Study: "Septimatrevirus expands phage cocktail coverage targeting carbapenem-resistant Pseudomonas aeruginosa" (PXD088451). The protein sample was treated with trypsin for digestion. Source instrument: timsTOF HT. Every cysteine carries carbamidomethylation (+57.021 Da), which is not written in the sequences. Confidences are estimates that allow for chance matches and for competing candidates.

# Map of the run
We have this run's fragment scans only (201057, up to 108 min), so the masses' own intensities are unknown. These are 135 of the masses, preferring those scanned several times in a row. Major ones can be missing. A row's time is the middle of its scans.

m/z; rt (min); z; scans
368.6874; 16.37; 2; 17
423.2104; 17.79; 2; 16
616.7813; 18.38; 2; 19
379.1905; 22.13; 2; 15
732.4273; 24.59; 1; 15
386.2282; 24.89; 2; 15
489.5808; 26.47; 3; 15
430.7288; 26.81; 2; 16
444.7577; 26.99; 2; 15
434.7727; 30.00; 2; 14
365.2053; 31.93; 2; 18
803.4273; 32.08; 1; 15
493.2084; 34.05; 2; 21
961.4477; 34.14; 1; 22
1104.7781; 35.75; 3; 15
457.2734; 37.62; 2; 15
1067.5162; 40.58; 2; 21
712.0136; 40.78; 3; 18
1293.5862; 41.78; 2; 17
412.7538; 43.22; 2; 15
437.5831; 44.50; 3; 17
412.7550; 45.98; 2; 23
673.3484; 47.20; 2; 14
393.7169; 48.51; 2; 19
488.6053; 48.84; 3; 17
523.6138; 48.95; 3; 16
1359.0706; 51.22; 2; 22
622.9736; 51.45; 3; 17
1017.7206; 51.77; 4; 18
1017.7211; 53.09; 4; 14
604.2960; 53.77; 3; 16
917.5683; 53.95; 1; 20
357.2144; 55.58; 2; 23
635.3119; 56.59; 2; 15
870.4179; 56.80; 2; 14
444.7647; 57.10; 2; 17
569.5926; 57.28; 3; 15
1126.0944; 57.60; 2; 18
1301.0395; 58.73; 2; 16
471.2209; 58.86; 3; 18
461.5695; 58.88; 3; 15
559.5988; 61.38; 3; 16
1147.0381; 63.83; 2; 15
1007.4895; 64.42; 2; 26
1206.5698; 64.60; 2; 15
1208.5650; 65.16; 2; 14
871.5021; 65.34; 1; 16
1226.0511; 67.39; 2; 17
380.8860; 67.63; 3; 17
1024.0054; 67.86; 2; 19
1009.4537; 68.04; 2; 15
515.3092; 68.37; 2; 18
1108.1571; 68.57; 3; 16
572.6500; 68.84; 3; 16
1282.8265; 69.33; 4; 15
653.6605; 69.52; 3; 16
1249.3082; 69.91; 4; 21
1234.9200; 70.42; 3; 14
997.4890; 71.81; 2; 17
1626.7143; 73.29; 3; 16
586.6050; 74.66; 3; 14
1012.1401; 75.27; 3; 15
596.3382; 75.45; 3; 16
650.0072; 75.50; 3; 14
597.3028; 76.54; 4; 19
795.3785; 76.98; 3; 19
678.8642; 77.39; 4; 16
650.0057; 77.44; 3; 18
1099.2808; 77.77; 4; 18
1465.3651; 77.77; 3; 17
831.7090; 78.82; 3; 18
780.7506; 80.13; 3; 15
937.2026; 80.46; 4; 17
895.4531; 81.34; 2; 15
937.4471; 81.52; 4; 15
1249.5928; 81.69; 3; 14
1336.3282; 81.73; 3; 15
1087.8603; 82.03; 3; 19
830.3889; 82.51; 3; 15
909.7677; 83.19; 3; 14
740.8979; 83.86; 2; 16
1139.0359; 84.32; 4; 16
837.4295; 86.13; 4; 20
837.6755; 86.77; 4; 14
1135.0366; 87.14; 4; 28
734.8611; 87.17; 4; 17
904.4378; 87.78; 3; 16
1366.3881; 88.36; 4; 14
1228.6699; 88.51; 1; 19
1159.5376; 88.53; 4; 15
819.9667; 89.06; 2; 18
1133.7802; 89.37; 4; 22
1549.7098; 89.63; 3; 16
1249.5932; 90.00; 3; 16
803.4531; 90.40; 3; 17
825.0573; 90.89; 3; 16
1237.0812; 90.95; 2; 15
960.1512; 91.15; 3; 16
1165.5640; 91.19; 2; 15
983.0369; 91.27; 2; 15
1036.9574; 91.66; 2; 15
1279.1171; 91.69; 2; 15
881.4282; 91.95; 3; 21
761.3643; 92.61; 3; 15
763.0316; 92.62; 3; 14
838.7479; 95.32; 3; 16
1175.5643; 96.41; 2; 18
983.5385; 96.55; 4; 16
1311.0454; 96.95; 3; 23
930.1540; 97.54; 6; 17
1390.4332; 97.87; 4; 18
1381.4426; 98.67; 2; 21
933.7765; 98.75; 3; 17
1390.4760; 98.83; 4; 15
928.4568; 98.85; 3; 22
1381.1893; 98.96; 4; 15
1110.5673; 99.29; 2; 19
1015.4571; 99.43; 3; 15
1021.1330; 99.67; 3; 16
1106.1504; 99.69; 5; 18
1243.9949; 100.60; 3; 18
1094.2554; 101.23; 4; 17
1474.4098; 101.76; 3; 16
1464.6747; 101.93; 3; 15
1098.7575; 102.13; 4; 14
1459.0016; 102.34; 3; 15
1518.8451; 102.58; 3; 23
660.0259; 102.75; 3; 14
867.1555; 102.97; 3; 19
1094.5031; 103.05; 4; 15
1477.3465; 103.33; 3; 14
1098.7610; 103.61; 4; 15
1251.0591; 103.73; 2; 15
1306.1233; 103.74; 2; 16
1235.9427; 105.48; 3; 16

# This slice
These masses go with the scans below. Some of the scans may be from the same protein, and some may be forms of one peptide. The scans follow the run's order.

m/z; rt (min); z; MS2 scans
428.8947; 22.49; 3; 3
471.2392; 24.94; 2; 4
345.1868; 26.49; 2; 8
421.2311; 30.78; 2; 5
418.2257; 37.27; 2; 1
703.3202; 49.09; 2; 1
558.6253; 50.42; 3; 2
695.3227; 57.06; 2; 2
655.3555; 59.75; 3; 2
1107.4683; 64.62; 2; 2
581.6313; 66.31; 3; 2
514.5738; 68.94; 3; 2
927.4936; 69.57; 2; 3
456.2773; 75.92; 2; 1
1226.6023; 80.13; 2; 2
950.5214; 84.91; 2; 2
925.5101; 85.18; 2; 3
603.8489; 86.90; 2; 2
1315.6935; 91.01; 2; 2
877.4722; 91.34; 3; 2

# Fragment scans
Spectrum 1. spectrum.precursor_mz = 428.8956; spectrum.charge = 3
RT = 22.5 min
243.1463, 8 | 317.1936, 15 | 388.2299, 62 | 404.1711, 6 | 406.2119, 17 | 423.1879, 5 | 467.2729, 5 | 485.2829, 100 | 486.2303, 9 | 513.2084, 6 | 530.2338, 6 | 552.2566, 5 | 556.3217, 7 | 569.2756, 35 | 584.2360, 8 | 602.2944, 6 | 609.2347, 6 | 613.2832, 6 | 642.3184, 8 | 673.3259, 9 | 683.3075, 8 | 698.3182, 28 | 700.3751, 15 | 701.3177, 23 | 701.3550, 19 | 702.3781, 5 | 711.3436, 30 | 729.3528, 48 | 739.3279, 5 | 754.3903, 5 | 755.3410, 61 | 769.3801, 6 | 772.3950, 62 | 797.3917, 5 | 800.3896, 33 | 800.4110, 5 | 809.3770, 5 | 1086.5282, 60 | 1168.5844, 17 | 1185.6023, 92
Top hit: VVDRN(+0.98)GSAPAAAR, probability 0.90
Marked peaks:
243.1463  y5++
317.1936  y3+
388.2299  y4+
485.2829  y5+
486.2303  int. VDRN(+0.98)
556.3217  y6+
642.3184  b6+
700.3751  y8+
701.3550  a7+
711.3436  b7-H2O+
729.3528  b7+
772.3950  a8+
797.3917  y9-H2O+
800.3896  b8+
1086.5282  y11+
1185.6023  y12+

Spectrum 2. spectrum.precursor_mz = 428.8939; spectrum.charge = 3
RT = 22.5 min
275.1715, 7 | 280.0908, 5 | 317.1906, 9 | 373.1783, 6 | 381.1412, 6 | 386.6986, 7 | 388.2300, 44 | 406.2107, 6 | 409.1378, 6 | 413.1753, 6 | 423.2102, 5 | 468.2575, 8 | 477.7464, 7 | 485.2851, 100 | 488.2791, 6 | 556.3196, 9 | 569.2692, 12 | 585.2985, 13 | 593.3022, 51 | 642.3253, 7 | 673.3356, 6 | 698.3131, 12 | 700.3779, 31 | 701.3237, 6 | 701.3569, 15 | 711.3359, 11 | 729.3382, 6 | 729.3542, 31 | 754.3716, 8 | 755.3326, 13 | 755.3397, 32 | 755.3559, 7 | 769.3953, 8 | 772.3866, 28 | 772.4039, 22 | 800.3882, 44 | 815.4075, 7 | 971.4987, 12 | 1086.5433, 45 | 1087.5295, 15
The same precursor as scan 1 and at about the same time. Shared peaks include that scan's b7+, b8+, y3+, y4+, y5+, y6+, y8+ and y11+.
Top hit: VVDRN(+0.98)GSAPAAAR, probability 0.98
Marked peaks:
317.1906  y3+
388.2300  y4+
423.2102  parent-NH3+++
468.2575  y5-NH3+
477.7464  y10-NH3++
485.2851  y5+
556.3196  y6+
585.2985  b5+
593.3022  y12++
642.3253  b6+
700.3779  y8+
701.3569  a7+
711.3359  b7-H2O+
729.3542  b7+
800.3882  b8+
815.4075  y9+
971.4987  y10+
1086.5433  y11+

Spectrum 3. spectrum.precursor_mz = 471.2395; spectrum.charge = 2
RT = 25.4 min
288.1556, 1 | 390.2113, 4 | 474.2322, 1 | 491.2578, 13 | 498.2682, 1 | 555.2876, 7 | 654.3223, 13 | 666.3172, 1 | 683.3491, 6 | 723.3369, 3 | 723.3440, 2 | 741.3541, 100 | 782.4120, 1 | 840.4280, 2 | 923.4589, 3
Top hit: TVSYTGSAR, probability 0.99
Marked peaks:
288.1556  b3+
390.2113  y4+
474.2322  y5-NH3+
491.2578  y5+
654.3223  y6+
723.3440  y7-H2O+
741.3541  y7+
840.4280  y8+

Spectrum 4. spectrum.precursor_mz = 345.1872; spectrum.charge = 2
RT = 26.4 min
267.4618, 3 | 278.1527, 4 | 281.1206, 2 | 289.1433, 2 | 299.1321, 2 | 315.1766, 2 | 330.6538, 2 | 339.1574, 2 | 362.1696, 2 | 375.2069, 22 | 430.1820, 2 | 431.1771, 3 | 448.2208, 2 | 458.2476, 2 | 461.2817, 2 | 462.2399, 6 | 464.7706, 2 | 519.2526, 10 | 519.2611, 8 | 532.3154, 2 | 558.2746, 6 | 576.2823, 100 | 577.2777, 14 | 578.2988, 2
Top hit: LGGSPMK, probability 0.99
Marked peaks:
278.1527  y2+
375.2069  y3+
462.2399  y4+
519.2611  y5+
558.2746  y6-H2O+
576.2823  y6+

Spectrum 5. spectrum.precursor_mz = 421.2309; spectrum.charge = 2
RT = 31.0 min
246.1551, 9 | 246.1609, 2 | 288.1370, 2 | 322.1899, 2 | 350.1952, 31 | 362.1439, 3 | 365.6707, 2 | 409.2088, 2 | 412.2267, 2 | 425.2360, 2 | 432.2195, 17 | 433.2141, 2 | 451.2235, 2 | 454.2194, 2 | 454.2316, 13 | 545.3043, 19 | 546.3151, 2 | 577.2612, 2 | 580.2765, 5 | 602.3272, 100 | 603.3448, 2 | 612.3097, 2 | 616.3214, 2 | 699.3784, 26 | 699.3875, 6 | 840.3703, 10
Top hit: AAPGLADAR, probability 0.99
Marked peaks:
246.1551  y2+
350.1952  y7++
412.2267  parent-H2O++
432.2195  y4+
454.2316  int. PGLAD
545.3043  y5+
602.3272  y6+
699.3784  y7+

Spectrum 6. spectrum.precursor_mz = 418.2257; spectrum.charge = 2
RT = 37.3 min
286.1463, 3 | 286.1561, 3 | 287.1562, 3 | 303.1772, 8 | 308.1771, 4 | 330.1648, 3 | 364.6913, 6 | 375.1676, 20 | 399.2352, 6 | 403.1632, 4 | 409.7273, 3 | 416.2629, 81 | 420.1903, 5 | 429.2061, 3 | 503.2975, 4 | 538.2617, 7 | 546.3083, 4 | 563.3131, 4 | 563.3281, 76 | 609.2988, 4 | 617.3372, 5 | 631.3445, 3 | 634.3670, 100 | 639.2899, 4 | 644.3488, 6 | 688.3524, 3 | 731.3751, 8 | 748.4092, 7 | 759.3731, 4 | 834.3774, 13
Top hit: SNAFLQR, probability 0.99
Marked peaks:
303.1772  y2+
399.2352  y3-NH3+
403.1632  b4-NH3+
416.2629  y3+
420.1903  b4+
546.3083  y4-NH3+
563.3281  y4+
617.3372  y5-NH3+
634.3670  y5+
731.3751  y6-NH3+
748.4092  y6+

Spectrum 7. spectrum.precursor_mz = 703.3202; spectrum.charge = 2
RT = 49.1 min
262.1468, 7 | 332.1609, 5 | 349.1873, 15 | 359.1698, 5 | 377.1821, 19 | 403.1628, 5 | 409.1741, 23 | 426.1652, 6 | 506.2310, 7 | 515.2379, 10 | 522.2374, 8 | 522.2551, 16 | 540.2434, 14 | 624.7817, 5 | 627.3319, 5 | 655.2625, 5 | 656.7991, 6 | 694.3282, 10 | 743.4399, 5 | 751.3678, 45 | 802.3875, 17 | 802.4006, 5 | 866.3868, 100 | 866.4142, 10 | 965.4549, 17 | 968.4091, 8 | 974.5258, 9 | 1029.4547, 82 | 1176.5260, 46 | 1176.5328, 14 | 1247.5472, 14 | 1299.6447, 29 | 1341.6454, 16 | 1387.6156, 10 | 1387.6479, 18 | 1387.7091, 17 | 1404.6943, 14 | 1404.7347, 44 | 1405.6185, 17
Top hit: GTAFYDTQIM(+15.99)DK, probability 0.99
Marked peaks:
349.1873  a4+
359.1698  b4-H2O+
377.1821  b4+
409.1741  y3+
426.1652  int. FYD
506.2310  y8-H2O++
515.2379  y8++
522.2374  b5-H2O+
522.2551  y4+
540.2434  b5+
655.2625  b6+
751.3678  y6+
802.3875  y7-CH4SO+
866.3868  y7+
965.4549  y8-CH4SO+
1029.4547  y8+
1176.5260  y9+
1247.5472  y10+
1405.6185  parent+

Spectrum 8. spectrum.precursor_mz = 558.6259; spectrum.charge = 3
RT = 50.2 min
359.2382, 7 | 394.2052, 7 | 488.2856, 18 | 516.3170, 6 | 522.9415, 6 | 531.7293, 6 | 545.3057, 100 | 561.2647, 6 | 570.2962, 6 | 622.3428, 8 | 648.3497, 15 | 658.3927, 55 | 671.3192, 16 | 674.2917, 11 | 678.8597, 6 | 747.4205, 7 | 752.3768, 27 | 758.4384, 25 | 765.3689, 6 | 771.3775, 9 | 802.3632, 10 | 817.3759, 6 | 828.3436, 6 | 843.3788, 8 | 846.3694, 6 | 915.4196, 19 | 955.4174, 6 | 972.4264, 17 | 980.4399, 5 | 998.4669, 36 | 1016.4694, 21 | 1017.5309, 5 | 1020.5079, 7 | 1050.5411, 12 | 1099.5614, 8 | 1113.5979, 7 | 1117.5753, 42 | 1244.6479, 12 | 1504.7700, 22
Top hit: AVM(+15.99)DKPADATLGELAR, probability 0.99
Marked peaks:
359.2382  y3+
488.2856  y4+
545.3057  y5+
561.2647  b5+
658.3927  y6+
678.8597  y13++
752.3768  y14++
915.4196  b9+
998.4669  b10-H2O+
1016.4694  b10+
1113.5979  y11+

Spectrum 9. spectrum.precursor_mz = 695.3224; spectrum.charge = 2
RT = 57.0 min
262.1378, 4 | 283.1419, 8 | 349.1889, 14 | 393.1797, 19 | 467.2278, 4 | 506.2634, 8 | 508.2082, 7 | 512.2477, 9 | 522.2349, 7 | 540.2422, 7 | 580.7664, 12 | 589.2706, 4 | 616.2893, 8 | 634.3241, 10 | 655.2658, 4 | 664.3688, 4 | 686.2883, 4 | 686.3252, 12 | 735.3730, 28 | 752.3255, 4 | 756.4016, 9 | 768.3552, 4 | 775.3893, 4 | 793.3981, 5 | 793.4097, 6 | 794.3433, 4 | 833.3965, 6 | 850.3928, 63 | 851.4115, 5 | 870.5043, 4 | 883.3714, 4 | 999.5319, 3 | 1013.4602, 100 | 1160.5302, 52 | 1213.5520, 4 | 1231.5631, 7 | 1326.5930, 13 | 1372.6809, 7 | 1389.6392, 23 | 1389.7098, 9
Compared with scan 7, this peptide measures about 16.00 Da lighter. The peaks in common include scan 7's b5+ and b6+. Shifted by that mass: scan 7's y3+ to 393.1797, y4+ to 506.2634, y6+ to 735.3730, y7+ to 850.3928, y8+ to 1013.4602.
Top hit: GTAFYDTQIMDK, probability 0.99
Marked peaks:
262.1378  y2+
393.1797  y3+
506.2634  y4+
512.2477  a5+
522.2349  b5-H2O+
540.2422  b5+
580.7664  y9++
616.2893  y10++
634.3241  y5+
655.2658  b6+
686.3252  parent-H2O++
735.3730  y6+
850.3928  y7+
1013.4602  y8+
1160.5302  y9+
1213.5520  y10-H2O+
1231.5631  y10+
1389.6392  parent+

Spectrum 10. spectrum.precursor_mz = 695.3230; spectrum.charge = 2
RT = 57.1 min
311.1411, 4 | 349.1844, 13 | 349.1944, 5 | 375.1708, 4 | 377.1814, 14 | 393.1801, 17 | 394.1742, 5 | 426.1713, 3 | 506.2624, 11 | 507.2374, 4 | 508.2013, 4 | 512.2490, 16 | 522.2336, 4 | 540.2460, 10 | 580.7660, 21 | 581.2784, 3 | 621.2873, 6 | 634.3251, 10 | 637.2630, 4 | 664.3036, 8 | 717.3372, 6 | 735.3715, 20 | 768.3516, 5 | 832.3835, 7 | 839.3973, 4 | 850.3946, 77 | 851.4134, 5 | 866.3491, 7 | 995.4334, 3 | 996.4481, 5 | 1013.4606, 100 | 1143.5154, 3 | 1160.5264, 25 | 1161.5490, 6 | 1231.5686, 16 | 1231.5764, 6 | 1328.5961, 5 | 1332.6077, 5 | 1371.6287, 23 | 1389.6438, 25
The same precursor as scan 9 and at about the same time. The peaks in common include scan 9's y4+, y5+, y6+, y7+, y8+, y9+, y9++ and y10+.
Top hit: GTAFYDTQIMDK, probability 0.99
Marked peaks:
311.1411  int. FY
349.1844  a4+
375.1708  y3-H2O+
377.1814  b4+
393.1801  y3+
506.2624  y4+
507.2374  y8++
508.2013  int. YDTQ
512.2490  a5+
522.2336  b5-H2O+
540.2460  b5+
580.7660  y9++
634.3251  y5+
637.2630  b6-H2O+
735.3715  y6+
832.3835  y7-H2O+
850.3946  y7+
996.4481  y8-NH3+
1013.4606  y8+
1143.5154  y9-NH3+
1160.5264  y9+
1231.5686  y10+
1332.6077  y11+
1389.6438  parent+

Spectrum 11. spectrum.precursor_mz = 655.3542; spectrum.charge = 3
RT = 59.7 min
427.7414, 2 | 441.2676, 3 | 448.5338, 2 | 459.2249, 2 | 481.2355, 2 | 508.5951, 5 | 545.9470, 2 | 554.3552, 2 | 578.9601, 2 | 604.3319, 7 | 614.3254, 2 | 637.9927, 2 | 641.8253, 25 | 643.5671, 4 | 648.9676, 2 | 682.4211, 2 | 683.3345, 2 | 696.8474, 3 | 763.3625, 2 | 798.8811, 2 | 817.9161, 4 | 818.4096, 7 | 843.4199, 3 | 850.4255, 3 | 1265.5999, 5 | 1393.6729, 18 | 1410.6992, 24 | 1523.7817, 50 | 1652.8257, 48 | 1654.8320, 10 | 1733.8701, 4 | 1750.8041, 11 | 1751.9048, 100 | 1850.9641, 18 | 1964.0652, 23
Top hit: LVVELQGDQQHLSEQLK, probability 0.99
Marked peaks:
427.7414  y7++
441.2676  b4+
554.3552  b5+
604.3319  y5+
641.8253  y11++
682.4211  b6+
696.8474  y12-H2O++
817.9161  y14-H2O++
818.4096  y14-NH3++
1393.6729  y12-NH3+
1410.6992  y12+
1523.7817  y13+
1652.8257  y14+
1733.8701  y15-H2O+
1751.9048  y15+
1850.9641  y16+

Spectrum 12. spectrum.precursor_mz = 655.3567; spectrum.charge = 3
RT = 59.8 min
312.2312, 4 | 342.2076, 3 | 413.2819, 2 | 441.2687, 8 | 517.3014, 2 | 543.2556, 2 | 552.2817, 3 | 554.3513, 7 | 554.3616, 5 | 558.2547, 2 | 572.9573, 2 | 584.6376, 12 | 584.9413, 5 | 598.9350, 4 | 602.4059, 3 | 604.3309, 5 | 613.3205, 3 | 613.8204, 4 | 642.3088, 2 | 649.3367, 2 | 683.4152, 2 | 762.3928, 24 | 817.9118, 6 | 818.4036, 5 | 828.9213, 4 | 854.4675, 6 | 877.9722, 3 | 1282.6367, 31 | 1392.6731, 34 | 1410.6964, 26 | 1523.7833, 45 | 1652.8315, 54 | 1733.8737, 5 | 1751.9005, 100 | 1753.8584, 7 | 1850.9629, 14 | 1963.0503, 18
Same precursor as scan 11 and at about the same time. The peaks in common include scan 11's b4+, b5+, y5+, y12+, y13+, y14+, y15+ and y16+.
Top hit: LVVELQGDQQHLSEQLK, probability 0.99
Marked peaks:
312.2312  b3+
441.2687  b4+
517.3014  y4+
554.3513  b5+
584.6376  y15+++
604.3309  y5+
613.3205  y10++
613.8204  y10++ isotope
649.3367  parent-H2O+++
762.3928  y13++
817.9118  y14-H2O++
818.4036  y14-NH3++
854.4675  b8+
1282.6367  y11+
1392.6731  y12-H2O+
1410.6964  y12+
1523.7833  y13+
1652.8315  y14+
1733.8737  y15-H2O+
1751.9005  y15+
1850.9629  y16+

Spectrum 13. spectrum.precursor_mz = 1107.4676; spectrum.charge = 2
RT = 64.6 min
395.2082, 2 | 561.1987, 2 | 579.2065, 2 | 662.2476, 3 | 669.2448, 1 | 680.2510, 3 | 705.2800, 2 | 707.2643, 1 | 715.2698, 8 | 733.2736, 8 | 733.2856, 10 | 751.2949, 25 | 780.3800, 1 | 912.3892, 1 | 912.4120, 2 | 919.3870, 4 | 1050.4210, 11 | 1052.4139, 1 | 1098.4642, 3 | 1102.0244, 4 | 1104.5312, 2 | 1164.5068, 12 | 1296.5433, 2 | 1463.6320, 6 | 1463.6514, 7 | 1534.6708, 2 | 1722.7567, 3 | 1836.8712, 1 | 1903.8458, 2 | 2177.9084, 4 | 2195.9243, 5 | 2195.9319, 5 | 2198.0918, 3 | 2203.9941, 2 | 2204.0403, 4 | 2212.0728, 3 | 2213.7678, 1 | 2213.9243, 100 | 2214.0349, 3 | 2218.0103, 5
Top hit: DSGMTSTAPAMPDGDWQAYGR, probability 0.90
Marked peaks:
395.2082  y3+
561.1987  b6-H2O+
579.2065  b6+
662.2476  b7-H2O+
680.2510  b7+
733.2856  b8-H2O+
751.2949  b8+
780.3800  y6+
912.4120  y17++
919.3870  b10+
1050.4210  b11+
1098.4642  parent-H2O++
1164.5068  y10+
1463.6320  y13+
1534.6708  y14+
1722.7567  y16+
2213.9243  parent+

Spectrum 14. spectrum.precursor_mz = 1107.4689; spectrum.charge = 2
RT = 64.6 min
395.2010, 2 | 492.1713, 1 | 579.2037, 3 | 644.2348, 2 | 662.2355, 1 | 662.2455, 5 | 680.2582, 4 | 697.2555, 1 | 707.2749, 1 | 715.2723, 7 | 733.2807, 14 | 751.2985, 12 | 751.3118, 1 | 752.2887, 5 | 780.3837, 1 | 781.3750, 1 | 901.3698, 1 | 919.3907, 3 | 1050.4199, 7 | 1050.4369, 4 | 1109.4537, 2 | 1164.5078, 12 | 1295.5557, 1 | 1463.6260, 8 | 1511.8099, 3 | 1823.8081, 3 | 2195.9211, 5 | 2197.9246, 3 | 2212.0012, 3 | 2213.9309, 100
The same precursor as scan 13 and at about the same time. Shared peaks include that scan's b7+, b8+, b10+, b11+, y3+, y6+, y10+ and y13+.
Top hit: DSGMTSTAPAMPDGDWQAYGR, probability 0.90
Marked peaks:
395.2010  y3+
492.1713  b5+
579.2037  b6+
662.2455  b7-H2O+
680.2582  b7+
733.2807  b8-H2O+
751.2985  b8+
780.3837  y6+
901.3698  b10-H2O+
919.3907  b10+
1050.4199  b11+
1164.5078  y10+
1295.5557  y11+
1463.6260  y13+
1823.8081  y17+
2213.9309  parent+

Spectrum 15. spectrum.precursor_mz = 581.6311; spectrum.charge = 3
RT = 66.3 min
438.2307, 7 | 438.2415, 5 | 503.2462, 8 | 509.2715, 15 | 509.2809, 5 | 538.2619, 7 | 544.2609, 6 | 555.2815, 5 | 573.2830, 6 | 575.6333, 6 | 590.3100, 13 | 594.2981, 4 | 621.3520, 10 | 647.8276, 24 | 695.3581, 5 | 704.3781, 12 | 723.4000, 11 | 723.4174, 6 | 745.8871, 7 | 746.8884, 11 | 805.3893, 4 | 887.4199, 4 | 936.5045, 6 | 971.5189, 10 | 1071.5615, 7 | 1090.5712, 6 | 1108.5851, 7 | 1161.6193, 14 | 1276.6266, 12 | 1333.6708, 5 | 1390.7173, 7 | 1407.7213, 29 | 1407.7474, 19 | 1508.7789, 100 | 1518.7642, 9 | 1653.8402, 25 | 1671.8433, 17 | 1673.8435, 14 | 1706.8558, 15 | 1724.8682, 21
Top hit: AYTLDAHTFTLAYQK, probability 0.99
Marked peaks:
438.2307  y3+
509.2715  y4+
575.6333  parent-H2O+++
590.3100  y10++
647.8276  y11++
695.3581  y12-H2O++
704.3781  y12++
723.4000  y6+
745.8871  y13-H2O++
971.5189  y8+
1090.5712  y9-H2O+
1108.5851  y9+
1161.6193  y10-H2O+
1276.6266  y11-H2O+
1390.7173  y12-NH3+
1407.7213  y12+
1508.7789  y13+
1653.8402  y14-H2O+
1671.8433  y14+

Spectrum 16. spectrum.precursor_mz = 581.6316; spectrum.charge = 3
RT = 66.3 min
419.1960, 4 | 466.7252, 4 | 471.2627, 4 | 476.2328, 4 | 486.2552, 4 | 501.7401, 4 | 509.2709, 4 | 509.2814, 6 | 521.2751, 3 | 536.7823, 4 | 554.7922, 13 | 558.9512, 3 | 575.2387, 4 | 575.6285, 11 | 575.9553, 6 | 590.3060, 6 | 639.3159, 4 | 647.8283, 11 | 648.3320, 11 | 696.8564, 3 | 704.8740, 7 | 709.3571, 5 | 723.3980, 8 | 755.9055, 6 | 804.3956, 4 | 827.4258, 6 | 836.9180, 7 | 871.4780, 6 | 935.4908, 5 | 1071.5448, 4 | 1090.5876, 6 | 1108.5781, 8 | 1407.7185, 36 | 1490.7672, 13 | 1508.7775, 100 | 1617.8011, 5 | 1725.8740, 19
Same precursor as scan 15 and at about the same time. Recurring here: that scan's y4+, y6+, y9+, y10++, y11++, y12+ and y13+.
Top hit: AYTLDAHTFTLAYQK, probability 0.99
Marked peaks:
486.2552  y8++
501.7401  b9-H2O++
509.2709  y4+
554.7922  y9++
575.6285  parent-H2O+++
575.9553  parent-NH3+++
590.3060  y10++
639.3159  y11-NH3++
647.8283  y11++
648.3320  y11++ isotope
723.3980  y6+
827.4258  y14-H2O++
1090.5876  y9-H2O+
1108.5781  y9+
1407.7185  y12+
1490.7672  y13-H2O+
1508.7775  y13+

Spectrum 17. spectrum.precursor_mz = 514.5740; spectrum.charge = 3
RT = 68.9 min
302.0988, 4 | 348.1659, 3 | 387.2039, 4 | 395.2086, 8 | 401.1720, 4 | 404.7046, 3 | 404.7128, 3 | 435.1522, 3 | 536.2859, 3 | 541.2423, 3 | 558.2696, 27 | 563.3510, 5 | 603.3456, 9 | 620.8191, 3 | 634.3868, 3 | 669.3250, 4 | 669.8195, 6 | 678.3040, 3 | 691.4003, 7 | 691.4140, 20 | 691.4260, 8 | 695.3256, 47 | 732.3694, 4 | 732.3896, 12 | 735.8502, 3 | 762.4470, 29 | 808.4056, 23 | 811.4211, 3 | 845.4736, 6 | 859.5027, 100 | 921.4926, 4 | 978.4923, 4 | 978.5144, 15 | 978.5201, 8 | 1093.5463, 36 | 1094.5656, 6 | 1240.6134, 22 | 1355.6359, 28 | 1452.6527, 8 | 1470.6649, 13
Top hit: ADDFDGLLHYGYR, probability 0.99
Marked peaks:
302.0988  b3+
348.1659  y5++
395.2086  y3+
404.7046  y6++
435.1522  int. DFDG
541.2423  y4-NH3+
558.2696  y4+
620.8191  y10++
669.3250  y11-H2O++
669.8195  y11-NH3++
678.3040  y5-NH3+
695.3256  y5+
808.4056  y6+
921.4926  y7+
978.5144  y8+
1093.5463  y9+
1240.6134  y10+
1355.6359  y11+
1452.6527  y12-H2O+
1470.6649  y12+

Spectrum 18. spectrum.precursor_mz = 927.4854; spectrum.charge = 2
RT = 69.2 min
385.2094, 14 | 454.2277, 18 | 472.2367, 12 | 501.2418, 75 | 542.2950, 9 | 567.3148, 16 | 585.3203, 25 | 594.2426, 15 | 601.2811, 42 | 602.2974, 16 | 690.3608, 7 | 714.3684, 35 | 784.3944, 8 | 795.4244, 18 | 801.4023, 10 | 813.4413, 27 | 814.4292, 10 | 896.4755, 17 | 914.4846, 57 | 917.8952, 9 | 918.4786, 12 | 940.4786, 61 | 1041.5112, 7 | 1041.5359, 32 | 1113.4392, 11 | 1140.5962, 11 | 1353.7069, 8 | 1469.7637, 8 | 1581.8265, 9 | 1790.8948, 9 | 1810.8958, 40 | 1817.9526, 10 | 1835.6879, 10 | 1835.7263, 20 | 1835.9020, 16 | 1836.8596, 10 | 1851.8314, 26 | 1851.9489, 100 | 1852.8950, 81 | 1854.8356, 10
Top hit: EAALSLEVTPQITPDNR, probability 0.99
Marked peaks:
385.2094  b4+
454.2277  b5-H2O+
472.2367  b5+
501.2418  y4+
567.3148  b6-H2O+
585.3203  b6+
602.2974  y5+
714.3684  b7+
795.4244  b8-H2O+
813.4413  b8+
896.4755  b9-H2O+
914.4846  b9+
918.4786  parent-H2O++
940.4786  y8+
1041.5359  y9+
1140.5962  y10+
1353.7069  b13+
1469.7637  y13+

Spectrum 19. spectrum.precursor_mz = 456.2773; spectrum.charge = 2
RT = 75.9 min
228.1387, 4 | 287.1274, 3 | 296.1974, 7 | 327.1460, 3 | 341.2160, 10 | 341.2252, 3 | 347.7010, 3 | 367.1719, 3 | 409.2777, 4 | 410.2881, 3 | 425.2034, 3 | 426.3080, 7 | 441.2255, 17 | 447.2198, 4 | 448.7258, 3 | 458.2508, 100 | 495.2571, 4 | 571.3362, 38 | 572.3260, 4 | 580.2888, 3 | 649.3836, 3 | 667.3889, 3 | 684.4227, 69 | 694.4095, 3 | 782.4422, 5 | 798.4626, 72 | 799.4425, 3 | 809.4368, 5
Top hit: INLLPWR, probability 0.99
Marked peaks:
228.1387  b2+
341.2160  b3+
441.2255  y3-NH3+
458.2508  y3+
571.3362  y4+
667.3889  y5-NH3+
684.4227  y5+
798.4626  y6+

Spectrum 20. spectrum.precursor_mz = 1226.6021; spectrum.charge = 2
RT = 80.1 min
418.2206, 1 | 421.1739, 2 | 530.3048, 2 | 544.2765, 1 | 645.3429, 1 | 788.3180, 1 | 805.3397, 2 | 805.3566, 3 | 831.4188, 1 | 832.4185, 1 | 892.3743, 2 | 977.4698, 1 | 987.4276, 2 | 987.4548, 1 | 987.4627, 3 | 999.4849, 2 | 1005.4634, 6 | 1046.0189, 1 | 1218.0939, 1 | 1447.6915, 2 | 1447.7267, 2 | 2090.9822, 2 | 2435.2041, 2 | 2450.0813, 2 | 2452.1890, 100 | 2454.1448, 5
Top hit: YADAANQASLPGYTVVDANLGWR, probability 0.90
Marked peaks:
418.2206  y3+
421.1739  b4+
645.3429  y5+
788.3180  b8-NH3+
805.3397  b8+
831.4188  y7+
892.3743  b9+
977.4698  a10+
987.4548  b10-H2O+
1005.4634  b10+
1218.0939  parent-NH3++
1447.7267  y13+
2452.1890  parent+

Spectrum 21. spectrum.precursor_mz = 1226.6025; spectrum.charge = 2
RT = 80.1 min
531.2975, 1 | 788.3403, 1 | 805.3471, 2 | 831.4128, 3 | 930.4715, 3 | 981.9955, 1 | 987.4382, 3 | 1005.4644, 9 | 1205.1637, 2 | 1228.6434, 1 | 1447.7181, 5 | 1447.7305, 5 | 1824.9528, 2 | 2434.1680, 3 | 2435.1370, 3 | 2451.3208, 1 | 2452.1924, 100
The same precursor as scan 20 and at about the same time. The peaks in common include scan 20's b8+, b10+, y7+ and y13+.
Top hit: YADAANQASLPGYTVVDANLGWR, probability 0.60; or something unlisted, probability 0.40
Marked peaks:
531.2975  y4+
805.3471  b8+
831.4128  y7+
930.4715  y8+
987.4382  b10-H2O+
1005.4644  b10+
1447.7305  y13+
2452.1924  parent+

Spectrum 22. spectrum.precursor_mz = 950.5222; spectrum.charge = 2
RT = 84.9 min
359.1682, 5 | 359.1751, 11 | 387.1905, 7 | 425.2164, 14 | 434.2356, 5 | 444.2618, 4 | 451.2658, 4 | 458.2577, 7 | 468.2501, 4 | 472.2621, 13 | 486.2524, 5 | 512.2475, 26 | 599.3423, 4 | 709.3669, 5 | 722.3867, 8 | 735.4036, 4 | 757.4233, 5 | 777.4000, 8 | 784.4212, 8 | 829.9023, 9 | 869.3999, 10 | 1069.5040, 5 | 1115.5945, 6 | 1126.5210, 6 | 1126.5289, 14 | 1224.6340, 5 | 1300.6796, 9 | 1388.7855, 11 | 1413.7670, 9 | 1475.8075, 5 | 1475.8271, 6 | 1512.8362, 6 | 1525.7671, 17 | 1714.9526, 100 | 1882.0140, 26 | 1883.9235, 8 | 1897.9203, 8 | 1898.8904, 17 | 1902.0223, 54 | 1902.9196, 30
Top hit: GQPAASPLGSVNLSAVLYR, probability 0.85; or something unlisted, probability 0.15
Marked peaks:
425.2164  b5+
434.2356  y3-NH3+
451.2658  y3+
512.2475  b6+
722.3867  b8+
1388.7855  y13+
1475.8271  y14+
1714.9526  y17+
Another precursor seems to contribute: ASEVVIGGANFFGVLGHPK (2+, m/z 950.01): b4+ 387.1905, b6+ 599.3423, b9+ 784.4212, y13+ 1300.6796, y14+ 1413.7670, y15+ 1512.8362

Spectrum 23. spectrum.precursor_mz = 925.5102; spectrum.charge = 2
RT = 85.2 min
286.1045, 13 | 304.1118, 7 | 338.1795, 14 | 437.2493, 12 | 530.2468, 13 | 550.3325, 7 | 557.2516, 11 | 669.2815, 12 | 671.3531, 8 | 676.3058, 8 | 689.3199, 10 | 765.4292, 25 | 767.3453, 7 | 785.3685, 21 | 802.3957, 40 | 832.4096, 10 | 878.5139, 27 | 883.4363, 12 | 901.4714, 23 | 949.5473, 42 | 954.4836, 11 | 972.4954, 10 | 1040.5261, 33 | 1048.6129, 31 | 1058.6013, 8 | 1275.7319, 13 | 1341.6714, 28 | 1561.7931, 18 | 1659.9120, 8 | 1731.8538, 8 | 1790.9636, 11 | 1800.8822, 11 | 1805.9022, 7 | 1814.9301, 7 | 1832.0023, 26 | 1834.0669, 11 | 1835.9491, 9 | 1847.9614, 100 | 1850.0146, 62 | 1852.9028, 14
Top hit: SSELSANLVALNTIVYR, probability 0.99
Marked peaks:
286.1045  b3-H2O+
304.1118  b3+
338.1795  y2+
437.2493  y3+
550.3325  y4+
557.2516  b6-H2O+
689.3199  b7+
765.4292  y6+
785.3685  b8-NH3+
802.3957  b8+
878.5139  y7+
883.4363  b9-H2O+
901.4714  b9+
949.5473  y8+
954.4836  b10-H2O+
972.4954  b10+
1048.6129  y9+
1275.7319  y11+

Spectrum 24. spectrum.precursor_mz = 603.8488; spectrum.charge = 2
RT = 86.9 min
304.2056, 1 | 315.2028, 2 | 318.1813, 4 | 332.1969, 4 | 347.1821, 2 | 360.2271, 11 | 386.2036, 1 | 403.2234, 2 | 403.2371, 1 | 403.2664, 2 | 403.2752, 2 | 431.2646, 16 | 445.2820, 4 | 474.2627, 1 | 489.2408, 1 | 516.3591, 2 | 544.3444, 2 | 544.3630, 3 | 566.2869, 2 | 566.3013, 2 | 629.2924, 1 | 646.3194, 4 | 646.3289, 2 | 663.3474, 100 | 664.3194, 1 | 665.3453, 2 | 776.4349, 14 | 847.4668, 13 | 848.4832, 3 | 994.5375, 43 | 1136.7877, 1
Top hit: IVFAIPYLDR, probability 0.99
Marked peaks:
318.1813  int. VFA
332.1969  int. FAI
360.2271  b3+
386.2036  y3-NH3+
403.2234  y3+
403.2664  a4+
431.2646  b4+
544.3444  b5+
566.2869  y4+
646.3194  y5-NH3+
663.3474  y5+
776.4349  y6+
847.4668  y7+
994.5375  y8+

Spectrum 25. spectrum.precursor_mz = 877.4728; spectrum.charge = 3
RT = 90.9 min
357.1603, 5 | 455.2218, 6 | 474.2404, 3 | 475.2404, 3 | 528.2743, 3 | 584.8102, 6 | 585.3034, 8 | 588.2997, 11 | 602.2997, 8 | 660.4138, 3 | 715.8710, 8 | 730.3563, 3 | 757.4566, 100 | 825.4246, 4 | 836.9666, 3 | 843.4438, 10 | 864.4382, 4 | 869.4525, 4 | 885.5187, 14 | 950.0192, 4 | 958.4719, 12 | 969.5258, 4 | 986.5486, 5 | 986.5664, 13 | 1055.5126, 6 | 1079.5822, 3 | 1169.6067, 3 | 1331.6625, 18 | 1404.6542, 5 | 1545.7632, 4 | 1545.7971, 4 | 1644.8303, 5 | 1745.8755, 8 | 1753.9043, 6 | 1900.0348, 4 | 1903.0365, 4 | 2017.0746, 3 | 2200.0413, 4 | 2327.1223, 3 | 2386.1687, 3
Top hit: AMATVQQLDPIYVDVTQPSTALLR, probability 0.99
Marked peaks:
357.1603  b4-H2O+
474.2404  b5+
588.2997  int. PIYVD
602.2997  b6+
660.4138  y6+
730.3563  b7+
757.4566  y7+
825.4246  b8-H2O+
836.9666  y15++
843.4438  b8+
885.5187  y8+
958.4719  b9+
969.5258  y9-NH3+
986.5664  y9+
1055.5126  b10+
1331.6625  b12+
1545.7632  b14+
1644.8303  b15+
1745.8755  b16+

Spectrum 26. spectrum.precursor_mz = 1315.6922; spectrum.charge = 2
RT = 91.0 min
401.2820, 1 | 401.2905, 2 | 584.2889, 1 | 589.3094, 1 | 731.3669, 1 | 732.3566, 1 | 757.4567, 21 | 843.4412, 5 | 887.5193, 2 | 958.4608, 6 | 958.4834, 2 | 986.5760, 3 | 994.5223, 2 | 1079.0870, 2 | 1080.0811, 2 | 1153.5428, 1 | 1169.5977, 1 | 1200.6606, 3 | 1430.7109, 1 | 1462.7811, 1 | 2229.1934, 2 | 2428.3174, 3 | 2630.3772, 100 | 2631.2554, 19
Same neutral mass as scan 25, at another charge and at about the same time. The peaks in common include that scan's b8+, b9+, y7+ and y9+.
Top hit: AMATVQQLDPIYVDVTQPSTALLR, probability 0.90
Marked peaks:
401.2905  y3+
584.2889  b6-H2O+
757.4567  y7+
843.4412  b8+
958.4608  b9+
986.5760  y9+
1079.0870  y19++
1200.6606  y11+
1430.7109  b13+
1462.7811  y13+
2428.3174  y22+
2630.3772  parent+

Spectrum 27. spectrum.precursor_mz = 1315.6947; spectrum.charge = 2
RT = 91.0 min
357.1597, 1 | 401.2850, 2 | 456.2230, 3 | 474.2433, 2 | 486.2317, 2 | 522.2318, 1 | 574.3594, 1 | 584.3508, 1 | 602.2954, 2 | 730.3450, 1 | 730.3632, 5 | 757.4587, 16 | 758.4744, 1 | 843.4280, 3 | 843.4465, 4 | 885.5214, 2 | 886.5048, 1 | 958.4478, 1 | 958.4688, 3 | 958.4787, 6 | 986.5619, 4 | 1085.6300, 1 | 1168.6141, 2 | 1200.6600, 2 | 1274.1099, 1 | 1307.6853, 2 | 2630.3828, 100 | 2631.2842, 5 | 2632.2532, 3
The same precursor as scan 26 and at about the same time. The peaks in common include scan 26's b8+, b9+, y3+, y7+, y9+ and y11+.
Top hit: AMATVQQLDPIYVDVTQPSTALLR, probability 0.99
Marked peaks:
357.1597  b4-H2O+
401.2850  y3+
456.2230  b5-H2O+
474.2433  b5+
602.2954  b6+
730.3632  b7+
757.4587  y7+
843.4465  b8+
885.5214  y8+
958.4688  b9+
986.5619  y9+
1085.6300  y10+
1168.6141  b11+
1200.6600  y11+
2630.3828  parent+

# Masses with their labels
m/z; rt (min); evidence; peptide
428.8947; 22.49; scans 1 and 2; VVDRN(+0.98)GSAPAAAR
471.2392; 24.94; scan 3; TVSYTGSAR
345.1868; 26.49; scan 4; LGGSPMK
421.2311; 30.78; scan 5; AAPGLADAR
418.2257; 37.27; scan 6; SNAFLQR
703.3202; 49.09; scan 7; GTAFYDTQIM(+15.99)DK
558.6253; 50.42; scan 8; AVM(+15.99)DKPADATLGELAR
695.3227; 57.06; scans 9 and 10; GTAFYDTQIMDK
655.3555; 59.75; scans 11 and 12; LVVELQGDQQHLSEQLK
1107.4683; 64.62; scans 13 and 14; DSGMTSTAPAMPDGDWQAYGR
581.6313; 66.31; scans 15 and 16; AYTLDAHTFTLAYQK
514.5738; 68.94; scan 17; ADDFDGLLHYGYR
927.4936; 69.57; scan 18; EAALSLEVTPQITPDNR
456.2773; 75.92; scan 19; INLLPWR
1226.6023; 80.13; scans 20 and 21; YADAANQASLPGYTVVDANLGWR
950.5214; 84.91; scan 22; GQPAASPLGSVNLSAVLYR
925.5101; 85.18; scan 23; SSELSANLVALNTIVYR
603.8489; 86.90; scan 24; IVFAIPYLDR
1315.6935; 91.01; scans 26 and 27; AMATVQQLDPIYVDVTQPSTALLR
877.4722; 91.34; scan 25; AMATVQQLDPIYVDVTQPSTALLR